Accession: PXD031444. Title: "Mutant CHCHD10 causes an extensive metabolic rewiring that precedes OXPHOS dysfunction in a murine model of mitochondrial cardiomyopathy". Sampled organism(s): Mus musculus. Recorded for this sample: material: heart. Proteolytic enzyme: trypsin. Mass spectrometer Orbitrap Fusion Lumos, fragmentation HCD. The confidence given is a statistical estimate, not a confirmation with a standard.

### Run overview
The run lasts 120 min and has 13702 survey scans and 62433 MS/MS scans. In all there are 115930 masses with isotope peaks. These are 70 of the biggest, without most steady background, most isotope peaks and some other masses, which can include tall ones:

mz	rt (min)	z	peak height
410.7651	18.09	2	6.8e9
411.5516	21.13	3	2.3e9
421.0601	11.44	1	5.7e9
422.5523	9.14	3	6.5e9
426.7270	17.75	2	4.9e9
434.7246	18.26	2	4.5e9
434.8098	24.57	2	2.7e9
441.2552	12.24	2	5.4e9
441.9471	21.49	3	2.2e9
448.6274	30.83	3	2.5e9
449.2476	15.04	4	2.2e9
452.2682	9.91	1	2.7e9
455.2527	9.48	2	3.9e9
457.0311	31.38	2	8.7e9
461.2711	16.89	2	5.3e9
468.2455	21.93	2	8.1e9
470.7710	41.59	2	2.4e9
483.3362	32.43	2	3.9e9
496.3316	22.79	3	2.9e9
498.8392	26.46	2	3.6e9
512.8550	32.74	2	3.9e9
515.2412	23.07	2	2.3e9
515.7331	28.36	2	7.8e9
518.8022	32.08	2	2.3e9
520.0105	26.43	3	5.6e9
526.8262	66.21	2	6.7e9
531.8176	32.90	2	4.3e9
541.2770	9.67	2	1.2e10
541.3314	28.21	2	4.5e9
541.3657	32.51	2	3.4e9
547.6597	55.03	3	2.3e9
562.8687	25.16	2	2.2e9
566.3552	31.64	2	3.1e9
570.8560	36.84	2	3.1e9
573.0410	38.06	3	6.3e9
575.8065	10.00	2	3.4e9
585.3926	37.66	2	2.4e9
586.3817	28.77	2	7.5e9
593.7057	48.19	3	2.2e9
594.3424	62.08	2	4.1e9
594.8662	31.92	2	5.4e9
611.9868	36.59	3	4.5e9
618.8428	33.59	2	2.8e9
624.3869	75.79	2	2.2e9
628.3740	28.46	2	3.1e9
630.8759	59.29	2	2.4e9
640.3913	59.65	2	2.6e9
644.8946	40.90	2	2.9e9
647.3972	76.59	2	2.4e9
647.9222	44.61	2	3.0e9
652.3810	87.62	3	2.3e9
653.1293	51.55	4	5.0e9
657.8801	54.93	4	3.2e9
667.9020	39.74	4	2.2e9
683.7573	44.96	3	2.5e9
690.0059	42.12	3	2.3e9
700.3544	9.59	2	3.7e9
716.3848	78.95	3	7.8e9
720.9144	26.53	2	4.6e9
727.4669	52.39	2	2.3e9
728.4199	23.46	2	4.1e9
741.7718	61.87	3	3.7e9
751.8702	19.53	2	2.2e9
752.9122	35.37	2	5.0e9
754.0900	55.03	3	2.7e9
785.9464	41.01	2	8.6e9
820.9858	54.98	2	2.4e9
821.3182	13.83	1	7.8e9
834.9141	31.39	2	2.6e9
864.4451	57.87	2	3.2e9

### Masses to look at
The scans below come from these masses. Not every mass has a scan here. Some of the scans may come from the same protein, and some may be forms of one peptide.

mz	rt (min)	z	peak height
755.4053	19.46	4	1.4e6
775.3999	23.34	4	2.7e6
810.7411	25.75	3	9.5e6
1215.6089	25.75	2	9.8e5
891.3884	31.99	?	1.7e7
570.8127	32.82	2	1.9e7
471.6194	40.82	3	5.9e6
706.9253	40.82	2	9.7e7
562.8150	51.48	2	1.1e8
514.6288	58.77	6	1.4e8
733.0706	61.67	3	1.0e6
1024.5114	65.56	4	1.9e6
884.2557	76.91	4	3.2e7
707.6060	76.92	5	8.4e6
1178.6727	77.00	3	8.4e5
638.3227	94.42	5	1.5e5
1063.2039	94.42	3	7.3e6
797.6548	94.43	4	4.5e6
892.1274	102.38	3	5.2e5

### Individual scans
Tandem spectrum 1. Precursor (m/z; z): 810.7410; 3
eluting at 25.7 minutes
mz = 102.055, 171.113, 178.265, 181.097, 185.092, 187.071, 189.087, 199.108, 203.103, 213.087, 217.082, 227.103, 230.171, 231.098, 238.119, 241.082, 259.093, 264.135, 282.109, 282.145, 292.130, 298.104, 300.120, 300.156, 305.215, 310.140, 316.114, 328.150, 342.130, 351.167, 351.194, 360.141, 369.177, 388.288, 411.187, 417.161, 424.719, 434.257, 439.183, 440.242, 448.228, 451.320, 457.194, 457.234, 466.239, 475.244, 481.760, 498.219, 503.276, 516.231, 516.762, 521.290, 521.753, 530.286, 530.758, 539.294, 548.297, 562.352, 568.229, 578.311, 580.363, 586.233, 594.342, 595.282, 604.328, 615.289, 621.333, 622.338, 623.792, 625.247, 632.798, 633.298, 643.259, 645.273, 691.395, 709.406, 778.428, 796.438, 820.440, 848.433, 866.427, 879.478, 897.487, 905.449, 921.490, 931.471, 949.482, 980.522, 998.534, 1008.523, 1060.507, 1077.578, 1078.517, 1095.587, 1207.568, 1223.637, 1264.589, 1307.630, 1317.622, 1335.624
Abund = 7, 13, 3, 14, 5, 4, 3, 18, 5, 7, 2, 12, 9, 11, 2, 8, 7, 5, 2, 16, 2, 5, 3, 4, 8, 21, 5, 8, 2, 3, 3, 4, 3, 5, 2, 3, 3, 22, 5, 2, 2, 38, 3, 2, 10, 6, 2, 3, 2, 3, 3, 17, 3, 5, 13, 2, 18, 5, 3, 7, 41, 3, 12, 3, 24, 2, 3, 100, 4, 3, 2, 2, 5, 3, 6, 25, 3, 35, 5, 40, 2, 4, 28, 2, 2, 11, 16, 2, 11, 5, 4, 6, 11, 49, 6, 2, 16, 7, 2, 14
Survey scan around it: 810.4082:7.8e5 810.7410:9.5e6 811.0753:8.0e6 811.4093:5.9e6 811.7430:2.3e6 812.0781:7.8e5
Assignments: immonium E (102.06), int. TP-CO (171.11), int. TP-H2O (181.10), int. TT-H2O (185.09), int. EG (187.07), int. ST (189.09), int. TP (199.11), int. TT (203.10), int. ET-H2O (213.09), int. SE (217.08), int. PE (227.10), int. ET (231.10), int. EE-H2O (241.08), int. EE (259.09), int. PTT-H2O (282.15), int. EEG-H2O (298.10), int. PTT (300.16), intact tag (305.22), int. TPE-H2O (310.14), int. EEG (316.11), int. TPE (328.15), int. ETE-H2O (342.13), int. ETE (360.14), int. TEEG (417.16), b1 (434.26), y5-H2O++ (440.24), y1 (451.32), int. PETE (457.19), b2-H2O (503.28), int. PTTSE (516.23), b2 (521.29), y7-H2O++ (539.29), y7++ (548.30), y2-H2O (562.35), y2 (580.36), int. PETEE (586.23), a3 (594.34), b3-H2O (604.33), b3 (622.34), int. PETEEG (643.26), int. PTTSEE (645.27), y3-H2O (691.40), y3 (709.41), y4-H2O (778.43), y4 (796.44), a5 (820.44), b5 (848.43), y5-H2O (879.48), y5 (897.49), a6 (921.49), b6-H2O (931.47), b6 (949.48), y6-H2O (980.52), y6 (998.53), b7-H2O (1060.51), y7-H2O (1077.58), b7 (1078.52), y7 (1095.59), b8 (1207.57), y9 (1223.64), b9 (1264.59), a10 (1307.63), b10-H2O (1317.62), b10 (1335.62)
Proposed peptide: (tmtpro)-ESTPETEEGAPTTSEEK(tmtpro)
Posterior probability: 99%
Source protein: Small muscular protein (Smpx, Q9DC77)

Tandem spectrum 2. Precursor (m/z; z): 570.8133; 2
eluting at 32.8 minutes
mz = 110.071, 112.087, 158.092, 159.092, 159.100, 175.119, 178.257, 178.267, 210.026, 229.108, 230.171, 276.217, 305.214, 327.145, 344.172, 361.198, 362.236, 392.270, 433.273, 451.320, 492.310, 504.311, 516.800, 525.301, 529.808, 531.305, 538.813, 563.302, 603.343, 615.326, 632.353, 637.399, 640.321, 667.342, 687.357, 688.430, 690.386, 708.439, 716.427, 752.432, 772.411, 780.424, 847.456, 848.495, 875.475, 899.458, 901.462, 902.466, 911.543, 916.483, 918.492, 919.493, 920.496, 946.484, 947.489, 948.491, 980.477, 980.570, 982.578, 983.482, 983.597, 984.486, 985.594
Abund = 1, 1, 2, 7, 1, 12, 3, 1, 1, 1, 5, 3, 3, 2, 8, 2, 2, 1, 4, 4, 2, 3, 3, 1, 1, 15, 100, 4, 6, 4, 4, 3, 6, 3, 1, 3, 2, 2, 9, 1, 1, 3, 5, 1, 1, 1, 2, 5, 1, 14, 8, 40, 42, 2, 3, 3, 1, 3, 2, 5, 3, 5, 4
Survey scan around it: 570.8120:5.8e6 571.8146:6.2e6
Assignments: immonium R-NH3 (112.09), y1-NH3 (158.09), immonium W (159.09), y1 (175.12), intact tag (305.21), y2-NH3 (344.17), y2 (361.20), b1 (362.24), y4 (531.31), precursor-CH4SO++ (538.81), b4-CH4SO (603.34), y5-NH3 (615.33), y5 (632.35), b4 (667.34), b5-CH4SO (716.43), a5 (752.43), b5 (780.42), b6-H2O (948.49)
Proposed peptide: (tmtpro)-GM(ox)TGIWR
Posterior probability: 99%
Source protein: Chloride intracellular channel protein 4 (Clic4, Q9QYB1)

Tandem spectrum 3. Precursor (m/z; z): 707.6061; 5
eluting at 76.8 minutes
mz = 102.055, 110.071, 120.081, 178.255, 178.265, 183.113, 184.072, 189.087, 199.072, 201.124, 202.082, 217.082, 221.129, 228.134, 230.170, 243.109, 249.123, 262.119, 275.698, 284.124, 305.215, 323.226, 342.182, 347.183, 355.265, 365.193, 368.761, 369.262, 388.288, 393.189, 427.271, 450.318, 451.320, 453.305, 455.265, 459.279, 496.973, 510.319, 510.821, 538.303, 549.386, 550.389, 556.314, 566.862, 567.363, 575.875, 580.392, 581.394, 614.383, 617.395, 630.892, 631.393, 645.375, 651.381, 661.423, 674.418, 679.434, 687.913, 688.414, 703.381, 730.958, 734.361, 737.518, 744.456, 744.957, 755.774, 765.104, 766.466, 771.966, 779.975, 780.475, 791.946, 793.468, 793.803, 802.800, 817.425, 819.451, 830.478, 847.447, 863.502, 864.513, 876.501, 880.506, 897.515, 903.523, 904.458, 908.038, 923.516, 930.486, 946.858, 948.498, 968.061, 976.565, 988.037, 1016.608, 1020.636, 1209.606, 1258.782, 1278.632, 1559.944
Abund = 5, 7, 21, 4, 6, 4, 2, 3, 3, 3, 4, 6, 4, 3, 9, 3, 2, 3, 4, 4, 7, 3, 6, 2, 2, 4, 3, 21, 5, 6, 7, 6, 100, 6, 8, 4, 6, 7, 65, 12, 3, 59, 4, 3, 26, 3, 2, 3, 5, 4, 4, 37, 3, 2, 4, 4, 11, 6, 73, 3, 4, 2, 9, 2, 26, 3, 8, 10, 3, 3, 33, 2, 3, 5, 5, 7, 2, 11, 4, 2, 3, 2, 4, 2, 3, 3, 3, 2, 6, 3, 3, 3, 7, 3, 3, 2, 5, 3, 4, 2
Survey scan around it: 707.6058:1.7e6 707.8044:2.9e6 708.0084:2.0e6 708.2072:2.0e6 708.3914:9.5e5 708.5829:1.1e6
Assignments: immonium E (102.06), immonium H (110.07), immonium F (120.08), int. NS-H2O (184.07), int. SE-CO (189.09), int. SE-H2O (199.07), int. NS (202.08), int. SE (217.08), int. TF-CO (221.13), int. NL (228.13), int. QN (243.11), int. TF (249.12), int. FN (262.12), y2++ (275.70), int. PAD (284.12), intact tag (305.22), int. PPF (342.18), b1++ (369.26), int. PGTH (393.19), y1 (451.32), b3++ (453.31), int. PPFI (455.27), b4++ (510.82), y2 (550.39), int. PPFIT (556.31), b5++ (567.36), b6++ (631.39), b13+++ (651.38), y3-H2O (661.42), y3 (679.43), b7++ (688.41), int. PPFITF (703.38), b1 (737.52), b8++ (744.96), b16+++ (765.10), y4 (766.47), b9-NH3++ (771.97), b9++ (780.48), y11++ (791.95), b17+++ (802.80), y5 (880.51), b12++ (908.04), b20+++ (923.52), b13-NH3++ (968.06), b13++ (976.57), y15++ (988.04), b4 (1020.64), b9 (1559.94)
Proposed peptide: (tmtpro)-K(tmtpro)PADLQNLAPGTHPPFITFNSEVK(tmtpro)
Posterior probability: 99%
Source protein: Chloride intracellular channel protein 4 (Clic4, Q9QYB1)

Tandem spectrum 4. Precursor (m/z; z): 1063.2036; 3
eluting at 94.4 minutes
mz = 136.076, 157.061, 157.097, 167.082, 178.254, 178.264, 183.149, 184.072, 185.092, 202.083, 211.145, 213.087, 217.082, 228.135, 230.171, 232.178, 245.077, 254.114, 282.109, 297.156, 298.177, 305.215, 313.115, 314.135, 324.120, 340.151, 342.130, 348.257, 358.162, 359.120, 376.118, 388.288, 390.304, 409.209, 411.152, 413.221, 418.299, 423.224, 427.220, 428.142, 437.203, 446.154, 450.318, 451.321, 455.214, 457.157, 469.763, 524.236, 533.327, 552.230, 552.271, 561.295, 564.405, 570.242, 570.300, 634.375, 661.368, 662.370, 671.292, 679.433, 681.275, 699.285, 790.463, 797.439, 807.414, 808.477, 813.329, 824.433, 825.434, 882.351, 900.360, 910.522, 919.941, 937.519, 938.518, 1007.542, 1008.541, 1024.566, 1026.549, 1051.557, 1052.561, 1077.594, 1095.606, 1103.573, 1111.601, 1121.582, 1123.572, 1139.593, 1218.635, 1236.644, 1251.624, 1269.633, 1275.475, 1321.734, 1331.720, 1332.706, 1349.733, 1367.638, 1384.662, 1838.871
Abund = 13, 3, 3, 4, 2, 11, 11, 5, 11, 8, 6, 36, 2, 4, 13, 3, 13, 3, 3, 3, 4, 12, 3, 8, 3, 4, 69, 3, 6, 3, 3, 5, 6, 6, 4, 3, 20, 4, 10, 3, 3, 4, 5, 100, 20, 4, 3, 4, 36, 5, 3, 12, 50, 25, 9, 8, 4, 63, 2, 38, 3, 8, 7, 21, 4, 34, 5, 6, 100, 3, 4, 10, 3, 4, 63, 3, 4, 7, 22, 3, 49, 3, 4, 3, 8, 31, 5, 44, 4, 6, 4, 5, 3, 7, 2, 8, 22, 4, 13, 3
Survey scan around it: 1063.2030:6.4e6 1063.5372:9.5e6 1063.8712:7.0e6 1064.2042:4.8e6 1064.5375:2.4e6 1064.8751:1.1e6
Assignments: immonium Y (136.08), int. SP-CO (157.10), int. SP-H2O (167.08), int. PL-CO (183.15), int. NS-H2O (184.07), int. SP (185.09), int. NS (202.08), int. PL (211.15), int. PD (213.09), int. DE-CO (217.08), int. LN (228.14), int. DE (245.08), int. SPL (298.18), intact tag (305.22), int. PDE-H2O (324.12), int. DEI-H2O (340.15), int. PDE (342.13), int. DEI (358.16), int. DEN (359.12), int. MED (376.12), a1 (390.30), b1 (418.30), int. PLPD (423.22), int. DENS (446.15), y1 (451.32), int. LPDE (455.21), b2 (533.33), int. PLPDE (552.27), y2 (564.41), int. PDEID (570.24), a3 (634.38), b3 (662.37), y3 (679.43), int. PDEIDE (699.29), y4-H2O (790.46), a4 (797.44), y4 (808.48), b4 (825.43), a5 (910.52), y13++ (919.94), b5 (938.52), y6-H2O (1008.54), a6 (1024.57), y6 (1026.55), b6 (1052.56), a7 (1111.60), b7-H2O (1121.58), y7-NH3 (1123.57), b7 (1139.59), b8-H2O (1218.64), b8 (1236.64), y8-H2O (1251.62), y8 (1269.63), a9 (1321.73), b9-H2O (1331.72), b9-NH3 (1332.71), b9 (1349.73), y9-NH3 (1367.64), y9 (1384.66), y13 (1838.87)
Proposed peptide: (tmtpro)-LDEYLNSPLPDEIDENSMEDIK(tmtpro)
Posterior probability: 99%
Source protein: Chloride intracellular channel protein 4 (Clic4, Q9QYB1)

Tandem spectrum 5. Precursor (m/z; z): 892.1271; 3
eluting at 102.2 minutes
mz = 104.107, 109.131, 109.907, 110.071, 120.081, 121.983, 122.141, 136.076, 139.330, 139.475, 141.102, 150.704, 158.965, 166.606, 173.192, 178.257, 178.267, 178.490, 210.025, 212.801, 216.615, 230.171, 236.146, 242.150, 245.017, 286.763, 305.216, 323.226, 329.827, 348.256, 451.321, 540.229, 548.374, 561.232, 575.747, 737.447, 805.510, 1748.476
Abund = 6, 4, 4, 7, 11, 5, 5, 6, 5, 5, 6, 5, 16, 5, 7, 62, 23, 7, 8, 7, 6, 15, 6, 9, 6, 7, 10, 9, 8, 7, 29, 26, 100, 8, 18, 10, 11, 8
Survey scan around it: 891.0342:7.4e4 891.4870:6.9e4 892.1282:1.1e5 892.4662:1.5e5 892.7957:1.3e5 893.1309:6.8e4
Assignments: -
Proposed peptide: no confident match

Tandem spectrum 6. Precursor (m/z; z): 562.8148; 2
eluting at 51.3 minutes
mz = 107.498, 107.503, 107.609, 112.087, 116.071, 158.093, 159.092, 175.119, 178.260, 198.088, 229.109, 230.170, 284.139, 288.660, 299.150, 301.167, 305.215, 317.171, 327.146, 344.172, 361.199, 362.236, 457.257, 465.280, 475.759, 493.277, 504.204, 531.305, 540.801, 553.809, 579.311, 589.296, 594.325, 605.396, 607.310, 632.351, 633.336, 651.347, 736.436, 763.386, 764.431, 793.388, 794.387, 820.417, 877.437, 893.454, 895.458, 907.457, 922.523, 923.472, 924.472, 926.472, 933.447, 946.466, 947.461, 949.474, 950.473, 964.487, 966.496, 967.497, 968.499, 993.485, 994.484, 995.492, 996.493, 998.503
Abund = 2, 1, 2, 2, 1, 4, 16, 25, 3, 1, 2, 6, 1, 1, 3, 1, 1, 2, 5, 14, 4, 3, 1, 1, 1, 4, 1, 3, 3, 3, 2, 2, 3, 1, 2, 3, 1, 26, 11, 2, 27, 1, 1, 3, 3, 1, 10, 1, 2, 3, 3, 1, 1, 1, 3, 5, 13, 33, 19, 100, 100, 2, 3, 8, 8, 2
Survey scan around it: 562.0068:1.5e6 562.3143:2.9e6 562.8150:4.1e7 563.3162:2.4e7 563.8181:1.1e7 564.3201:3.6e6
Against scan 2, this peptide measures about 16.00 Da lighter. The peaks in common include that scan's b1, y1, y2, y4 and y5. Shifted by that mass: scan 2's b4 to 651.35, b5 to 764.43.
Assignments: immonium R-NH3 (112.09), y1-NH3 (158.09), immonium W (159.09), y1 (175.12), intact tag (305.22), y2-NH3 (344.17), y2 (361.20), b1 (362.24), y3-NH3 (457.26), a2 (465.28), b2 (493.28), y4 (531.31), precursor-H2O++ (553.81), b3 (594.33), y5 (632.35), b4-H2O (633.34), b4 (651.35), a5 (736.44), y6 (763.39), b5 (764.43)
Proposed peptide: (tmtpro)-GMTGIWR
Posterior probability: 99%
Source protein: Chloride intracellular channel protein 4 (Clic4, Q9QYB1)

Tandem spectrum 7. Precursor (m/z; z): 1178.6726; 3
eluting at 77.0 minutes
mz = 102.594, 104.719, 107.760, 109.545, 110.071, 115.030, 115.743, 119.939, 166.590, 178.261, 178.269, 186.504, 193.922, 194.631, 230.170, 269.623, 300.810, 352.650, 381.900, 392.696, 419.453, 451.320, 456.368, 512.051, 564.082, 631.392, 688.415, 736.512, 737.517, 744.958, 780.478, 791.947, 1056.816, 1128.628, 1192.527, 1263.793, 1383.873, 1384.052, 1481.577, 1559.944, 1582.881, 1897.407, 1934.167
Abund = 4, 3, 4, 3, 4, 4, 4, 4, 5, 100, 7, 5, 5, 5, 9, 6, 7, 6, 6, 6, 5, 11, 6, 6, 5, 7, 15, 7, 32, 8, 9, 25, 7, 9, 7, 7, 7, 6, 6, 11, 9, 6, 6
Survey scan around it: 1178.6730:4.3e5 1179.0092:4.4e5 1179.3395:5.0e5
The same neutral mass as scan 3, in a different charge state and at about the same time. Recurring here: scan 3's b1, b6++, b7++, b8++, b9, b9++, y1 and y11++.
Assignments: immonium H (110.07), y1 (451.32), b6++ (631.39), b7++ (688.42), b1 (737.52), b8++ (744.96), b9++ (780.48), y11++ (791.95), y7 (1128.63), b9 (1559.94), y11 (1582.88)
Proposed peptide: (tmtpro)-K(tmtpro)PADLQNLAPGTHPPFITFNSEVK(tmtpro)
Posterior probability: 90%
Source protein: Chloride intracellular channel protein 4 (Clic4, Q9QYB1)

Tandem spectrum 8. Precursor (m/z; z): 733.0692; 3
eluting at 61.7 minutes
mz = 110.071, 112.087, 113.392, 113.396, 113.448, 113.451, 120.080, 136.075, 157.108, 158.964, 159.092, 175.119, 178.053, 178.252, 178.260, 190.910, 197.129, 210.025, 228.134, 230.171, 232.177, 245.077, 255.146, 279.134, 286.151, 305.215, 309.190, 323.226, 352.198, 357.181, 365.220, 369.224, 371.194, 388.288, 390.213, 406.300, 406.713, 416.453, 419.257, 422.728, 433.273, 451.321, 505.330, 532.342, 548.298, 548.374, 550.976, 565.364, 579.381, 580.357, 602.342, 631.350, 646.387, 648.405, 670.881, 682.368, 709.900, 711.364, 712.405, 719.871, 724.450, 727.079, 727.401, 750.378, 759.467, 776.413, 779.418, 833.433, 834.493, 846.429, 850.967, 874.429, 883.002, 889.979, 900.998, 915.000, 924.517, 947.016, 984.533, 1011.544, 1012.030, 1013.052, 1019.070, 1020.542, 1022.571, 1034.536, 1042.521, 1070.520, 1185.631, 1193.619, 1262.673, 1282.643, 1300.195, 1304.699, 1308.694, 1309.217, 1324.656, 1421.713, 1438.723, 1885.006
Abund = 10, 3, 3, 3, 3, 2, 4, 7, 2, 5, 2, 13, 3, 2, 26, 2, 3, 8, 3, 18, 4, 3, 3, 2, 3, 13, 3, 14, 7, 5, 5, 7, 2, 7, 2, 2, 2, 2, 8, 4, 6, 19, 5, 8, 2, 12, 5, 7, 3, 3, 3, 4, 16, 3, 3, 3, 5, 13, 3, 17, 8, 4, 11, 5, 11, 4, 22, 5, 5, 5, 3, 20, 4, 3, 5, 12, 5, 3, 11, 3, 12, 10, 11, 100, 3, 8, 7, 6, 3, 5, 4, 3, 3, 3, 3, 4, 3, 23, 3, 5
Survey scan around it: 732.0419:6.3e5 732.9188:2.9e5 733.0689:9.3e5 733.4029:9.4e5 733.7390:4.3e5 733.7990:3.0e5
Assignments: immonium R-NH3 (112.09), immonium F (120.08), y1-H2O (157.11), y1 (175.12), y2-NH3 (255.15), intact tag (305.22), y3-NH3 (352.20), y3 (369.22), y8++ (390.21), b1 (419.26), b2 (532.34), b3 (646.39), y7 (682.37), b10++ (709.90), y14-NH3++ (711.36), y14++ (719.87), precursor-NH3+++ (727.40), b4 (759.47), y15++ (776.41), y8 (779.42), y16++ (833.43), b14++ (850.97), y17++ (889.98), b15++ (915.00), y12-NH3 (1193.62), y13-NH3 (1324.66), y14-NH3 (1421.71), y14 (1438.72)
Proposed peptide: (tmtpro)-NINIPMGAFRPGAGQPPR
Posterior probability: 99%
Source protein: Small muscular protein (Smpx, Q9DC77)

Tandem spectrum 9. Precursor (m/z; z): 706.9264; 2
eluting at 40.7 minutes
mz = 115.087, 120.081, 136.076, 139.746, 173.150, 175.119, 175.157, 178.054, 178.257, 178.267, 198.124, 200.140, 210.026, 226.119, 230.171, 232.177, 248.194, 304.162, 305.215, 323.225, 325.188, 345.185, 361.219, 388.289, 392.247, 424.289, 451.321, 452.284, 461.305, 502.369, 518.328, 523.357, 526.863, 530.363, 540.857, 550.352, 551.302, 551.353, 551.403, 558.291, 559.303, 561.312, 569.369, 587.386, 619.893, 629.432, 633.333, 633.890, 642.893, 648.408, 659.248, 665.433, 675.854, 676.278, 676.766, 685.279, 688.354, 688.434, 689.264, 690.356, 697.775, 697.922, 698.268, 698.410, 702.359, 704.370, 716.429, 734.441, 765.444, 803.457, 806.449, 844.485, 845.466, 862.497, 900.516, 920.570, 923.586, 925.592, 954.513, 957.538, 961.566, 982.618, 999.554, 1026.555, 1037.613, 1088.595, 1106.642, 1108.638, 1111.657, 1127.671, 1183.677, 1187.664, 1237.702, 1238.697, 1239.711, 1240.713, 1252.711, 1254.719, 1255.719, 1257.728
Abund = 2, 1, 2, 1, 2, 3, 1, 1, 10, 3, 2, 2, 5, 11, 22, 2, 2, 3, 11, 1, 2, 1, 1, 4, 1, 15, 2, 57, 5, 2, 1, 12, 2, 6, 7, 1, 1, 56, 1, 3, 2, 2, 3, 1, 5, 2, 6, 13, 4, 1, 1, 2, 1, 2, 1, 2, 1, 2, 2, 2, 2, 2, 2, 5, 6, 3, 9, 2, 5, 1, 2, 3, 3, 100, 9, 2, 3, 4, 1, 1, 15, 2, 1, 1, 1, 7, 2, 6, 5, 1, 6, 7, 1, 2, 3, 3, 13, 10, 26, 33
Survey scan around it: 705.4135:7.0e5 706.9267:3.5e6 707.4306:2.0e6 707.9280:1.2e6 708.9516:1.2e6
Assignments: immonium F (120.08), intact tag (305.22), a1 (424.29), b1 (452.28), int. PK(tmtpro)-CO (502.37), a2 (523.36), int. PK(tmtpro) (530.36), b4++ (540.86), b2 (551.35), b5++ (569.37), int. PK(tmtpro)G (587.39), int. VPK(tmtpro) (629.43), b6++ (633.89), b3 (648.41), precursor-H2O++ (697.92), precursor-NH3++ (698.41), int. PK(tmtpro)GE (716.43), y4 (765.44), y5-H2O (844.49), y5-NH3 (845.47), y5 (862.50), y6 (961.57)
Proposed peptide: (tmtpro)-FVPK(tmtpro)GEQ
Posterior probability: 98%
Source protein: Small muscular protein (Smpx, Q9DC77)

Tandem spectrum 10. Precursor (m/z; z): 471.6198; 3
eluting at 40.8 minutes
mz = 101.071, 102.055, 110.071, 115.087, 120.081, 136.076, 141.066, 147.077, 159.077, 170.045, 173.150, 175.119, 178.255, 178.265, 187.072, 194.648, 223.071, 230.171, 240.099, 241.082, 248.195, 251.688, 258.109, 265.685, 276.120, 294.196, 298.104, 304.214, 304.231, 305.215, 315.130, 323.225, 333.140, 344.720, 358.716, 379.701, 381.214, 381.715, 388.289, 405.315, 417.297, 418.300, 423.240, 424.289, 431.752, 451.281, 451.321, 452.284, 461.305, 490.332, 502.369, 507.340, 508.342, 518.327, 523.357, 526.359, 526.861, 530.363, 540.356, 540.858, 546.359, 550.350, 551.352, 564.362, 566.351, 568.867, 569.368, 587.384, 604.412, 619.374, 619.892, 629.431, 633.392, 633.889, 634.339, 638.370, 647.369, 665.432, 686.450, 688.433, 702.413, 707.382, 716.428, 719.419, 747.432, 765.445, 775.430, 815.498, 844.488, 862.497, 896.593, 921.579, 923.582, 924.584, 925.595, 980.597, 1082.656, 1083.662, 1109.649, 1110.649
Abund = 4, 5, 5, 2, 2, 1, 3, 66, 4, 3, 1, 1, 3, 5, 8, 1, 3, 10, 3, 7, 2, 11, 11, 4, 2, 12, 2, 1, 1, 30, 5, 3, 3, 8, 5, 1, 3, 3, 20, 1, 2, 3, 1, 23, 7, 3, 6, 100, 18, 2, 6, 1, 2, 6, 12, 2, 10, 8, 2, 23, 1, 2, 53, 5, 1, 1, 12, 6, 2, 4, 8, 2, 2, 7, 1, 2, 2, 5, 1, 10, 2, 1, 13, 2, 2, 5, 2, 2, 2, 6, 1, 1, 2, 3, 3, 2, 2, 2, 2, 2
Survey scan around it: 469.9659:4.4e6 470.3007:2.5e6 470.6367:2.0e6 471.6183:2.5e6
Same neutral mass as scan 9, in a different charge state and at about the same time. The peaks in common include scan 9's b1, b2, b4++, b5++, b6++, y4 and y5.
Assignments: immonium Q (101.07), immonium E (102.06), immonium F (120.08), y1 (147.08), int. GE-CO (159.08), int. GE (187.07), y2-H2O (258.11), y2 (276.12), intact tag (305.22), y3-H2O (315.13), y3 (333.14), y5-NH3++ (423.24), a1 (424.29), y5++ (431.75), b1 (452.28), int. K(tmtpro)G (490.33), int. PK(tmtpro)-CO (502.37), a2 (523.36), int. PK(tmtpro) (530.36), b4++ (540.86), b2 (551.35), b5++ (569.37), int. PK(tmtpro)G (587.38), int. K(tmtpro)GE (619.37), int. VPK(tmtpro) (629.43), b6++ (633.89), int. VPK(tmtpro)G (686.45), int. PK(tmtpro)GE (716.43), y4-H2O (747.43), y4 (765.45), y5-H2O (844.49), y5 (862.50)
Proposed peptide: (tmtpro)-FVPK(tmtpro)GEQ
Posterior probability: 99%
Source protein: Small muscular protein (Smpx, Q9DC77)

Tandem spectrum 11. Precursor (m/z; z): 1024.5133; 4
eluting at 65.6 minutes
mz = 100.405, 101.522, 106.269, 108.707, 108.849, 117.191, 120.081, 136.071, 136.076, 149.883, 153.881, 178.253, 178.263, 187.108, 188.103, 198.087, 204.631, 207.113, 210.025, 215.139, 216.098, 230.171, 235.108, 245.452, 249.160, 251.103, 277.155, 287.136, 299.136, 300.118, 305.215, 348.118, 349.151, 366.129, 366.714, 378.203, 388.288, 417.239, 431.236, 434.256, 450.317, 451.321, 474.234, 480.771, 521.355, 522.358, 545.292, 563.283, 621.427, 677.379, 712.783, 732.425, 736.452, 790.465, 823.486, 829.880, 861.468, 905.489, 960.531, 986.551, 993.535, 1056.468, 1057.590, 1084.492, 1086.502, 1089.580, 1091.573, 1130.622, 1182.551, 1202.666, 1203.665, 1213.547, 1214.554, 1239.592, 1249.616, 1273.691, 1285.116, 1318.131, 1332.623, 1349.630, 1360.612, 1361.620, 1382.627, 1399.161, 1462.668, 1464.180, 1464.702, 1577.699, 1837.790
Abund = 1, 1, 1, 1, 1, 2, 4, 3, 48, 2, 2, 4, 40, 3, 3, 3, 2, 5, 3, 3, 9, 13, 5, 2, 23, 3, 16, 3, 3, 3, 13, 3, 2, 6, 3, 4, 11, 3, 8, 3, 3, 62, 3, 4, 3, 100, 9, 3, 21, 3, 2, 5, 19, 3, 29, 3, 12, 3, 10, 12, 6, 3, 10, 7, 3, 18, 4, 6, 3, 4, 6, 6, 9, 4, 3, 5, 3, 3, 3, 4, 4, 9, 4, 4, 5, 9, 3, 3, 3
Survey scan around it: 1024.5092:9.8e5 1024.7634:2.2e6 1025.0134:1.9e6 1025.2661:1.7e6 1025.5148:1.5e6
Assignments: immonium F (120.08), immonium Y (136.08), int. TN-CO (188.10), int. TN-H2O (198.09), int. AY-CO (207.11), int. LT (215.14), int. TN (216.10), int. AY (235.11), a2 (249.16), int. YS (251.10), b2 (277.16), int. TNA (287.14), int. PSD (300.12), intact tag (305.22), int. YSD-H2O (348.12), int. NAY (349.15), int. YSD (366.13), b3 (378.20), y1 (451.32), b4-H2O (474.23), y2 (522.36), b5 (563.28), y3 (621.43), int. DK(tmtpro)E (677.38), int. PSDK(tmtpro) (732.43), y4 (736.45), int. K(tmtpro)EVE (790.47), y5 (823.49), b14-H2O++ (829.88), int. PSDK(tmtpro)E (861.47), int. PSDK(tmtpro)EV (960.53), y6 (986.55), y7 (1057.59), b10 (1213.55), a11 (1332.62), b11 (1360.61)
Proposed peptide: YLTNAYSRDEFTNTC(cam)PSDK(tmtpro)EVEIAYSDVAK(tmtpro)
Posterior probability: 90%
Source protein: Chloride intracellular channel protein 4 (Clic4, Q9QYB1)

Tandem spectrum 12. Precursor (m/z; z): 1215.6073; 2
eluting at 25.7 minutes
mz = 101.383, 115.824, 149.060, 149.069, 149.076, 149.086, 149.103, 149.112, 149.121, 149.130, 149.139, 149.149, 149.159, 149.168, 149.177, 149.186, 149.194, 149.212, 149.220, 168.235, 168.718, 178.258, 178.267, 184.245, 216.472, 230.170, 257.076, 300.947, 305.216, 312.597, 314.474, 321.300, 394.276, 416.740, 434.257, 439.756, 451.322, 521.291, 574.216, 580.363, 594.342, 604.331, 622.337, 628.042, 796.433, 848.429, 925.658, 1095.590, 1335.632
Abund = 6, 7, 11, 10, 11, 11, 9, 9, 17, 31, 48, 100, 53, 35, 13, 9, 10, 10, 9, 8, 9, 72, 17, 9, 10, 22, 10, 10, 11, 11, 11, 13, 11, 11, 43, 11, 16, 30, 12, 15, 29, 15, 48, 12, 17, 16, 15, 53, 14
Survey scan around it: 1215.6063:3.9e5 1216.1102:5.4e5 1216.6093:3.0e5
Same neutral mass as scan 1, at another charge and at about the same time. The peaks in common include that scan's b2, b3, b5, b10, y1, y2, y4 and y7.
Assignments: intact tag (305.22), b1 (434.26), y1 (451.32), b2 (521.29), y2 (580.36), a3 (594.34), b3-H2O (604.33), b3 (622.34), y4 (796.43), b5 (848.43), y7 (1095.59), b10 (1335.63)
Proposed peptide: (tmtpro)-ESTPETEEGAPTTSEEK(tmtpro)
Posterior probability: 99%
Source protein: Small muscular protein (Smpx, Q9DC77)

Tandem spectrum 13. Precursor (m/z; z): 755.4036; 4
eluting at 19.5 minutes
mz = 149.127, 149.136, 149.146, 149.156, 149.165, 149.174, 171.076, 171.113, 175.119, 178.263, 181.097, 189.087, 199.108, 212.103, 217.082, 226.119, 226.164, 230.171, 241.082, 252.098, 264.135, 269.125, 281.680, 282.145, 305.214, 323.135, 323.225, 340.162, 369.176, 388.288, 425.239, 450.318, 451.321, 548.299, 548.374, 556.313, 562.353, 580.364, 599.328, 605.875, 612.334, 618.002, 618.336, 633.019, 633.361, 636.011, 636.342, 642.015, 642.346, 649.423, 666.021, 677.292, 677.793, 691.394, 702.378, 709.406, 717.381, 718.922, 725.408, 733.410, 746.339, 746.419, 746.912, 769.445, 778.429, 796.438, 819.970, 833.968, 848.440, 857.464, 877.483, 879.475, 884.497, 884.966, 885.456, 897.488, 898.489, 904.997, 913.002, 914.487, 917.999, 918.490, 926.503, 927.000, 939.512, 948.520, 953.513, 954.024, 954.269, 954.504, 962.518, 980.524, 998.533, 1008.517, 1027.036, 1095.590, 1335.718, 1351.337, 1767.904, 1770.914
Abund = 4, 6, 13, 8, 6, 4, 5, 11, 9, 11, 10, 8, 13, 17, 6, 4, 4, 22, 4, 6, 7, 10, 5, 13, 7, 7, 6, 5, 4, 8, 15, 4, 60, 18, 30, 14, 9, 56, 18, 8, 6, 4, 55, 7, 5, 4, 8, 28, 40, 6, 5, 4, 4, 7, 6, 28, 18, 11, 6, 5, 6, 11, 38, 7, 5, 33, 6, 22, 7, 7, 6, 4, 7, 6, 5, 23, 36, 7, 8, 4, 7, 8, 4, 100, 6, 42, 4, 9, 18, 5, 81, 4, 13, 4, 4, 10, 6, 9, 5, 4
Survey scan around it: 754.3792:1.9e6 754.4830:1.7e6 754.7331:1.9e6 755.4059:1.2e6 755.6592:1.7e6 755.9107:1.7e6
Against scan 1, the neutral mass is about 588.38 Da heavier. Recurring here: that scan's y1, y2, y3, y4, y5, y6, y7 and y7++.
Assignments: int. ST-H2O (171.08), int. TP-CO (171.11), int. TP-H2O (181.10), int. ST (189.09), int. TP (199.11), int. ES (217.08), int. GAP (226.12), y1++ (226.16), y2-H2O++ (281.68), intact tag (305.21), y1 (451.32), y7++ (548.30), b9+++ (556.31), y2-H2O (562.35), y2 (580.36), b10+++ (599.33), b5++ (605.88), b11+++ (618.34), b12+++ (642.02), b12+++ isotope (642.35), y3-H2O (691.39), y3 (709.41), b7++ (718.92), b8++ (769.45), y4-H2O (778.43), y4 (796.44), b9++ (833.97), y5-H2O (879.48), y5 (897.49), b10++ (898.49), b11-H2O++ (918.00), b11-NH3++ (918.49), b11++ (927.00), b12-H2O++ (953.51), b12++ (962.52), y6-H2O (980.52), y6 (998.53), y7 (1095.59)
Proposed peptide: (tmtpro)-RK(tmtpro)ESTPETEEGAPTTSEEK(tmtpro)
Posterior probability: 90%
Source protein: Small muscular protein (Smpx, Q9DC77)

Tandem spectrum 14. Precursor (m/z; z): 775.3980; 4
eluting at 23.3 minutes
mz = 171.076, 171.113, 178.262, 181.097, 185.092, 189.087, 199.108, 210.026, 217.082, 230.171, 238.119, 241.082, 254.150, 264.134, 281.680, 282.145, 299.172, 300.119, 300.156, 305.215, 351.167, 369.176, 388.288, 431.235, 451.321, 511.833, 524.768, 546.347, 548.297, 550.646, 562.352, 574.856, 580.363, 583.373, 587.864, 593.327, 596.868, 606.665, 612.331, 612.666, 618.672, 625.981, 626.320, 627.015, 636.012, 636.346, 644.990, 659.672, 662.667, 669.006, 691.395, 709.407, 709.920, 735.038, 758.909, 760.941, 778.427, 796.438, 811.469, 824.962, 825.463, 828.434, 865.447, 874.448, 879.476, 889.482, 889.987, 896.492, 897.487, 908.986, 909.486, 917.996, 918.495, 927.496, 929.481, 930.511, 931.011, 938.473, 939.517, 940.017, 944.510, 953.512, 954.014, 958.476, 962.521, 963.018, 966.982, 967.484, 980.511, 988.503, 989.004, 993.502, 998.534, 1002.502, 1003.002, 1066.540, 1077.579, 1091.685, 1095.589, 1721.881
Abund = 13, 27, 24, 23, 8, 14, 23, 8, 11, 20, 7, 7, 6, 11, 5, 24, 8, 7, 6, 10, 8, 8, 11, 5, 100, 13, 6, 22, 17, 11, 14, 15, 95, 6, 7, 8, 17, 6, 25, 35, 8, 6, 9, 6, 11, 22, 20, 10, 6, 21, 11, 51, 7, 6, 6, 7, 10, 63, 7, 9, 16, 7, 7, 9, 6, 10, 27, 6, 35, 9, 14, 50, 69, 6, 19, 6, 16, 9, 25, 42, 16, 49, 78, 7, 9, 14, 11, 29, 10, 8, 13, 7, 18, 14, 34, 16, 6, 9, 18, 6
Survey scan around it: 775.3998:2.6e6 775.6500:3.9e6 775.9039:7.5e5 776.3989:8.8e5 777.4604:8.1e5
Compared with scan 13, this peptide measures about 79.98 Da heavier. Recurring here: that scan's y1, y2, y3, y4, y5, y6, y7 and y7++. Shifted by that mass, divided by the ion's charge: scan 13's b7++ to 758.91, b10++ to 938.47, b10+++ to 625.98, b11++ to 966.98, b11+++ to 644.99.
Assignments: int. TS-H2O (171.08), int. TP-CO (171.11), int. TP-H2O (181.10), int. TS (189.09), int. TP (199.11), int. SE (217.08), y2-H2O++ (281.68), int. PTT-H2O (282.15), int. PTT (300.16), intact tag (305.22), y1 (451.32), b3++ (511.83), b4-H3PO4++ (546.35), y7++ (548.30), y2-H2O (562.35), y2 (580.36), b5-H3PO4++ (596.87), y9++ (612.33), b10+++ (625.98), b10+++ isotope (626.32), b11+++ (644.99), y3-H2O (691.40), y3 (709.41), b7-H3PO4++ (709.92), b7++ (758.91), y4-H2O (778.43), y4 (796.44), b9-H3PO4++ (824.96), b9-H3PO4++ isotope (825.46), y5-H2O (879.48), b10-H3PO4++ (889.48), y5 (897.49), b11-H3PO4++ (918.00), b11-H3PO4++ isotope (918.50), b10++ (938.47), b12-H3PO4++ (953.51), b12-H3PO4++ isotope (954.01), b11-NH3++ (958.48), b11++ (966.98), b12-H2O++ (993.50), y6 (998.53), b12++ (1002.50), y7-H2O (1077.58), b4-H3PO4 (1091.69), y7 (1095.59)
Proposed peptide: (tmtpro)-RK(tmtpro)ES(ph)TPETEEGAPTTSEEK(tmtpro)
Posterior probability: 95%
Source protein: Small muscular protein (Smpx, Q9DC77)

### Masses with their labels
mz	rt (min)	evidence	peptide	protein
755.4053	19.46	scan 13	(tmtpro)-RK(tmtpro)ESTPETEEGAPTTSEEK(tmtpro)	Smpx
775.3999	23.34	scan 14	(tmtpro)-RK(tmtpro)ES(ph)TPETEEGAPTTSEEK(tmtpro)	Smpx
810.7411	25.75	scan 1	(tmtpro)-ESTPETEEGAPTTSEEK(tmtpro)	Smpx
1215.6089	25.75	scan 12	(tmtpro)-ESTPETEEGAPTTSEEK(tmtpro)	Smpx
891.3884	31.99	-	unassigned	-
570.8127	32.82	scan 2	(tmtpro)-GM(ox)TGIWR	Clic4
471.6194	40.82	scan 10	(tmtpro)-FVPK(tmtpro)GEQ	Smpx
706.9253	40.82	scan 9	(tmtpro)-FVPK(tmtpro)GEQ	Smpx
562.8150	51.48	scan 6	(tmtpro)-GMTGIWR	Clic4
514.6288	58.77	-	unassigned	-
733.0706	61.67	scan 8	(tmtpro)-NINIPMGAFRPGAGQPPR	Smpx
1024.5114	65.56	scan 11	YLTNAYSRDEFTNTC(cam)PSDK(tmtpro)EVEIAYSDVAK(tmtpro)	Clic4
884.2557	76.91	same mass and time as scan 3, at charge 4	(tmtpro)-K(tmtpro)PADLQNLAPGTHPPFITFNSEVK(tmtpro)	Clic4
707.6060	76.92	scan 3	(tmtpro)-K(tmtpro)PADLQNLAPGTHPPFITFNSEVK(tmtpro)	Clic4
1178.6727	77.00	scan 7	(tmtpro)-K(tmtpro)PADLQNLAPGTHPPFITFNSEVK(tmtpro)	Clic4
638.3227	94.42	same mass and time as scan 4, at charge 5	(tmtpro)-LDEYLNSPLPDEIDENSMEDIK(tmtpro)	Clic4
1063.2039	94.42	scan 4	(tmtpro)-LDEYLNSPLPDEIDENSMEDIK(tmtpro)	Clic4
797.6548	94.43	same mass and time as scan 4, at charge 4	(tmtpro)-LDEYLNSPLPDEIDENSMEDIK(tmtpro)	Clic4
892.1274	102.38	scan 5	unassigned	-

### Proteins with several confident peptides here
- Scans 1, 8, 9, 10, 12, 13 and 14: 4 peptides of Small muscular protein (Smpx, Q9DC77). These scans cover residues 15-51 and 79-85 of its 85 residues.
- Scans 2, 3, 4, 6, 7 and 11: 4 peptides of Chloride intracellular channel protein 4 (Clic4, Q9QYB1). These scans cover residues 62-85, 151-172 and 213-249 of its 253 residues.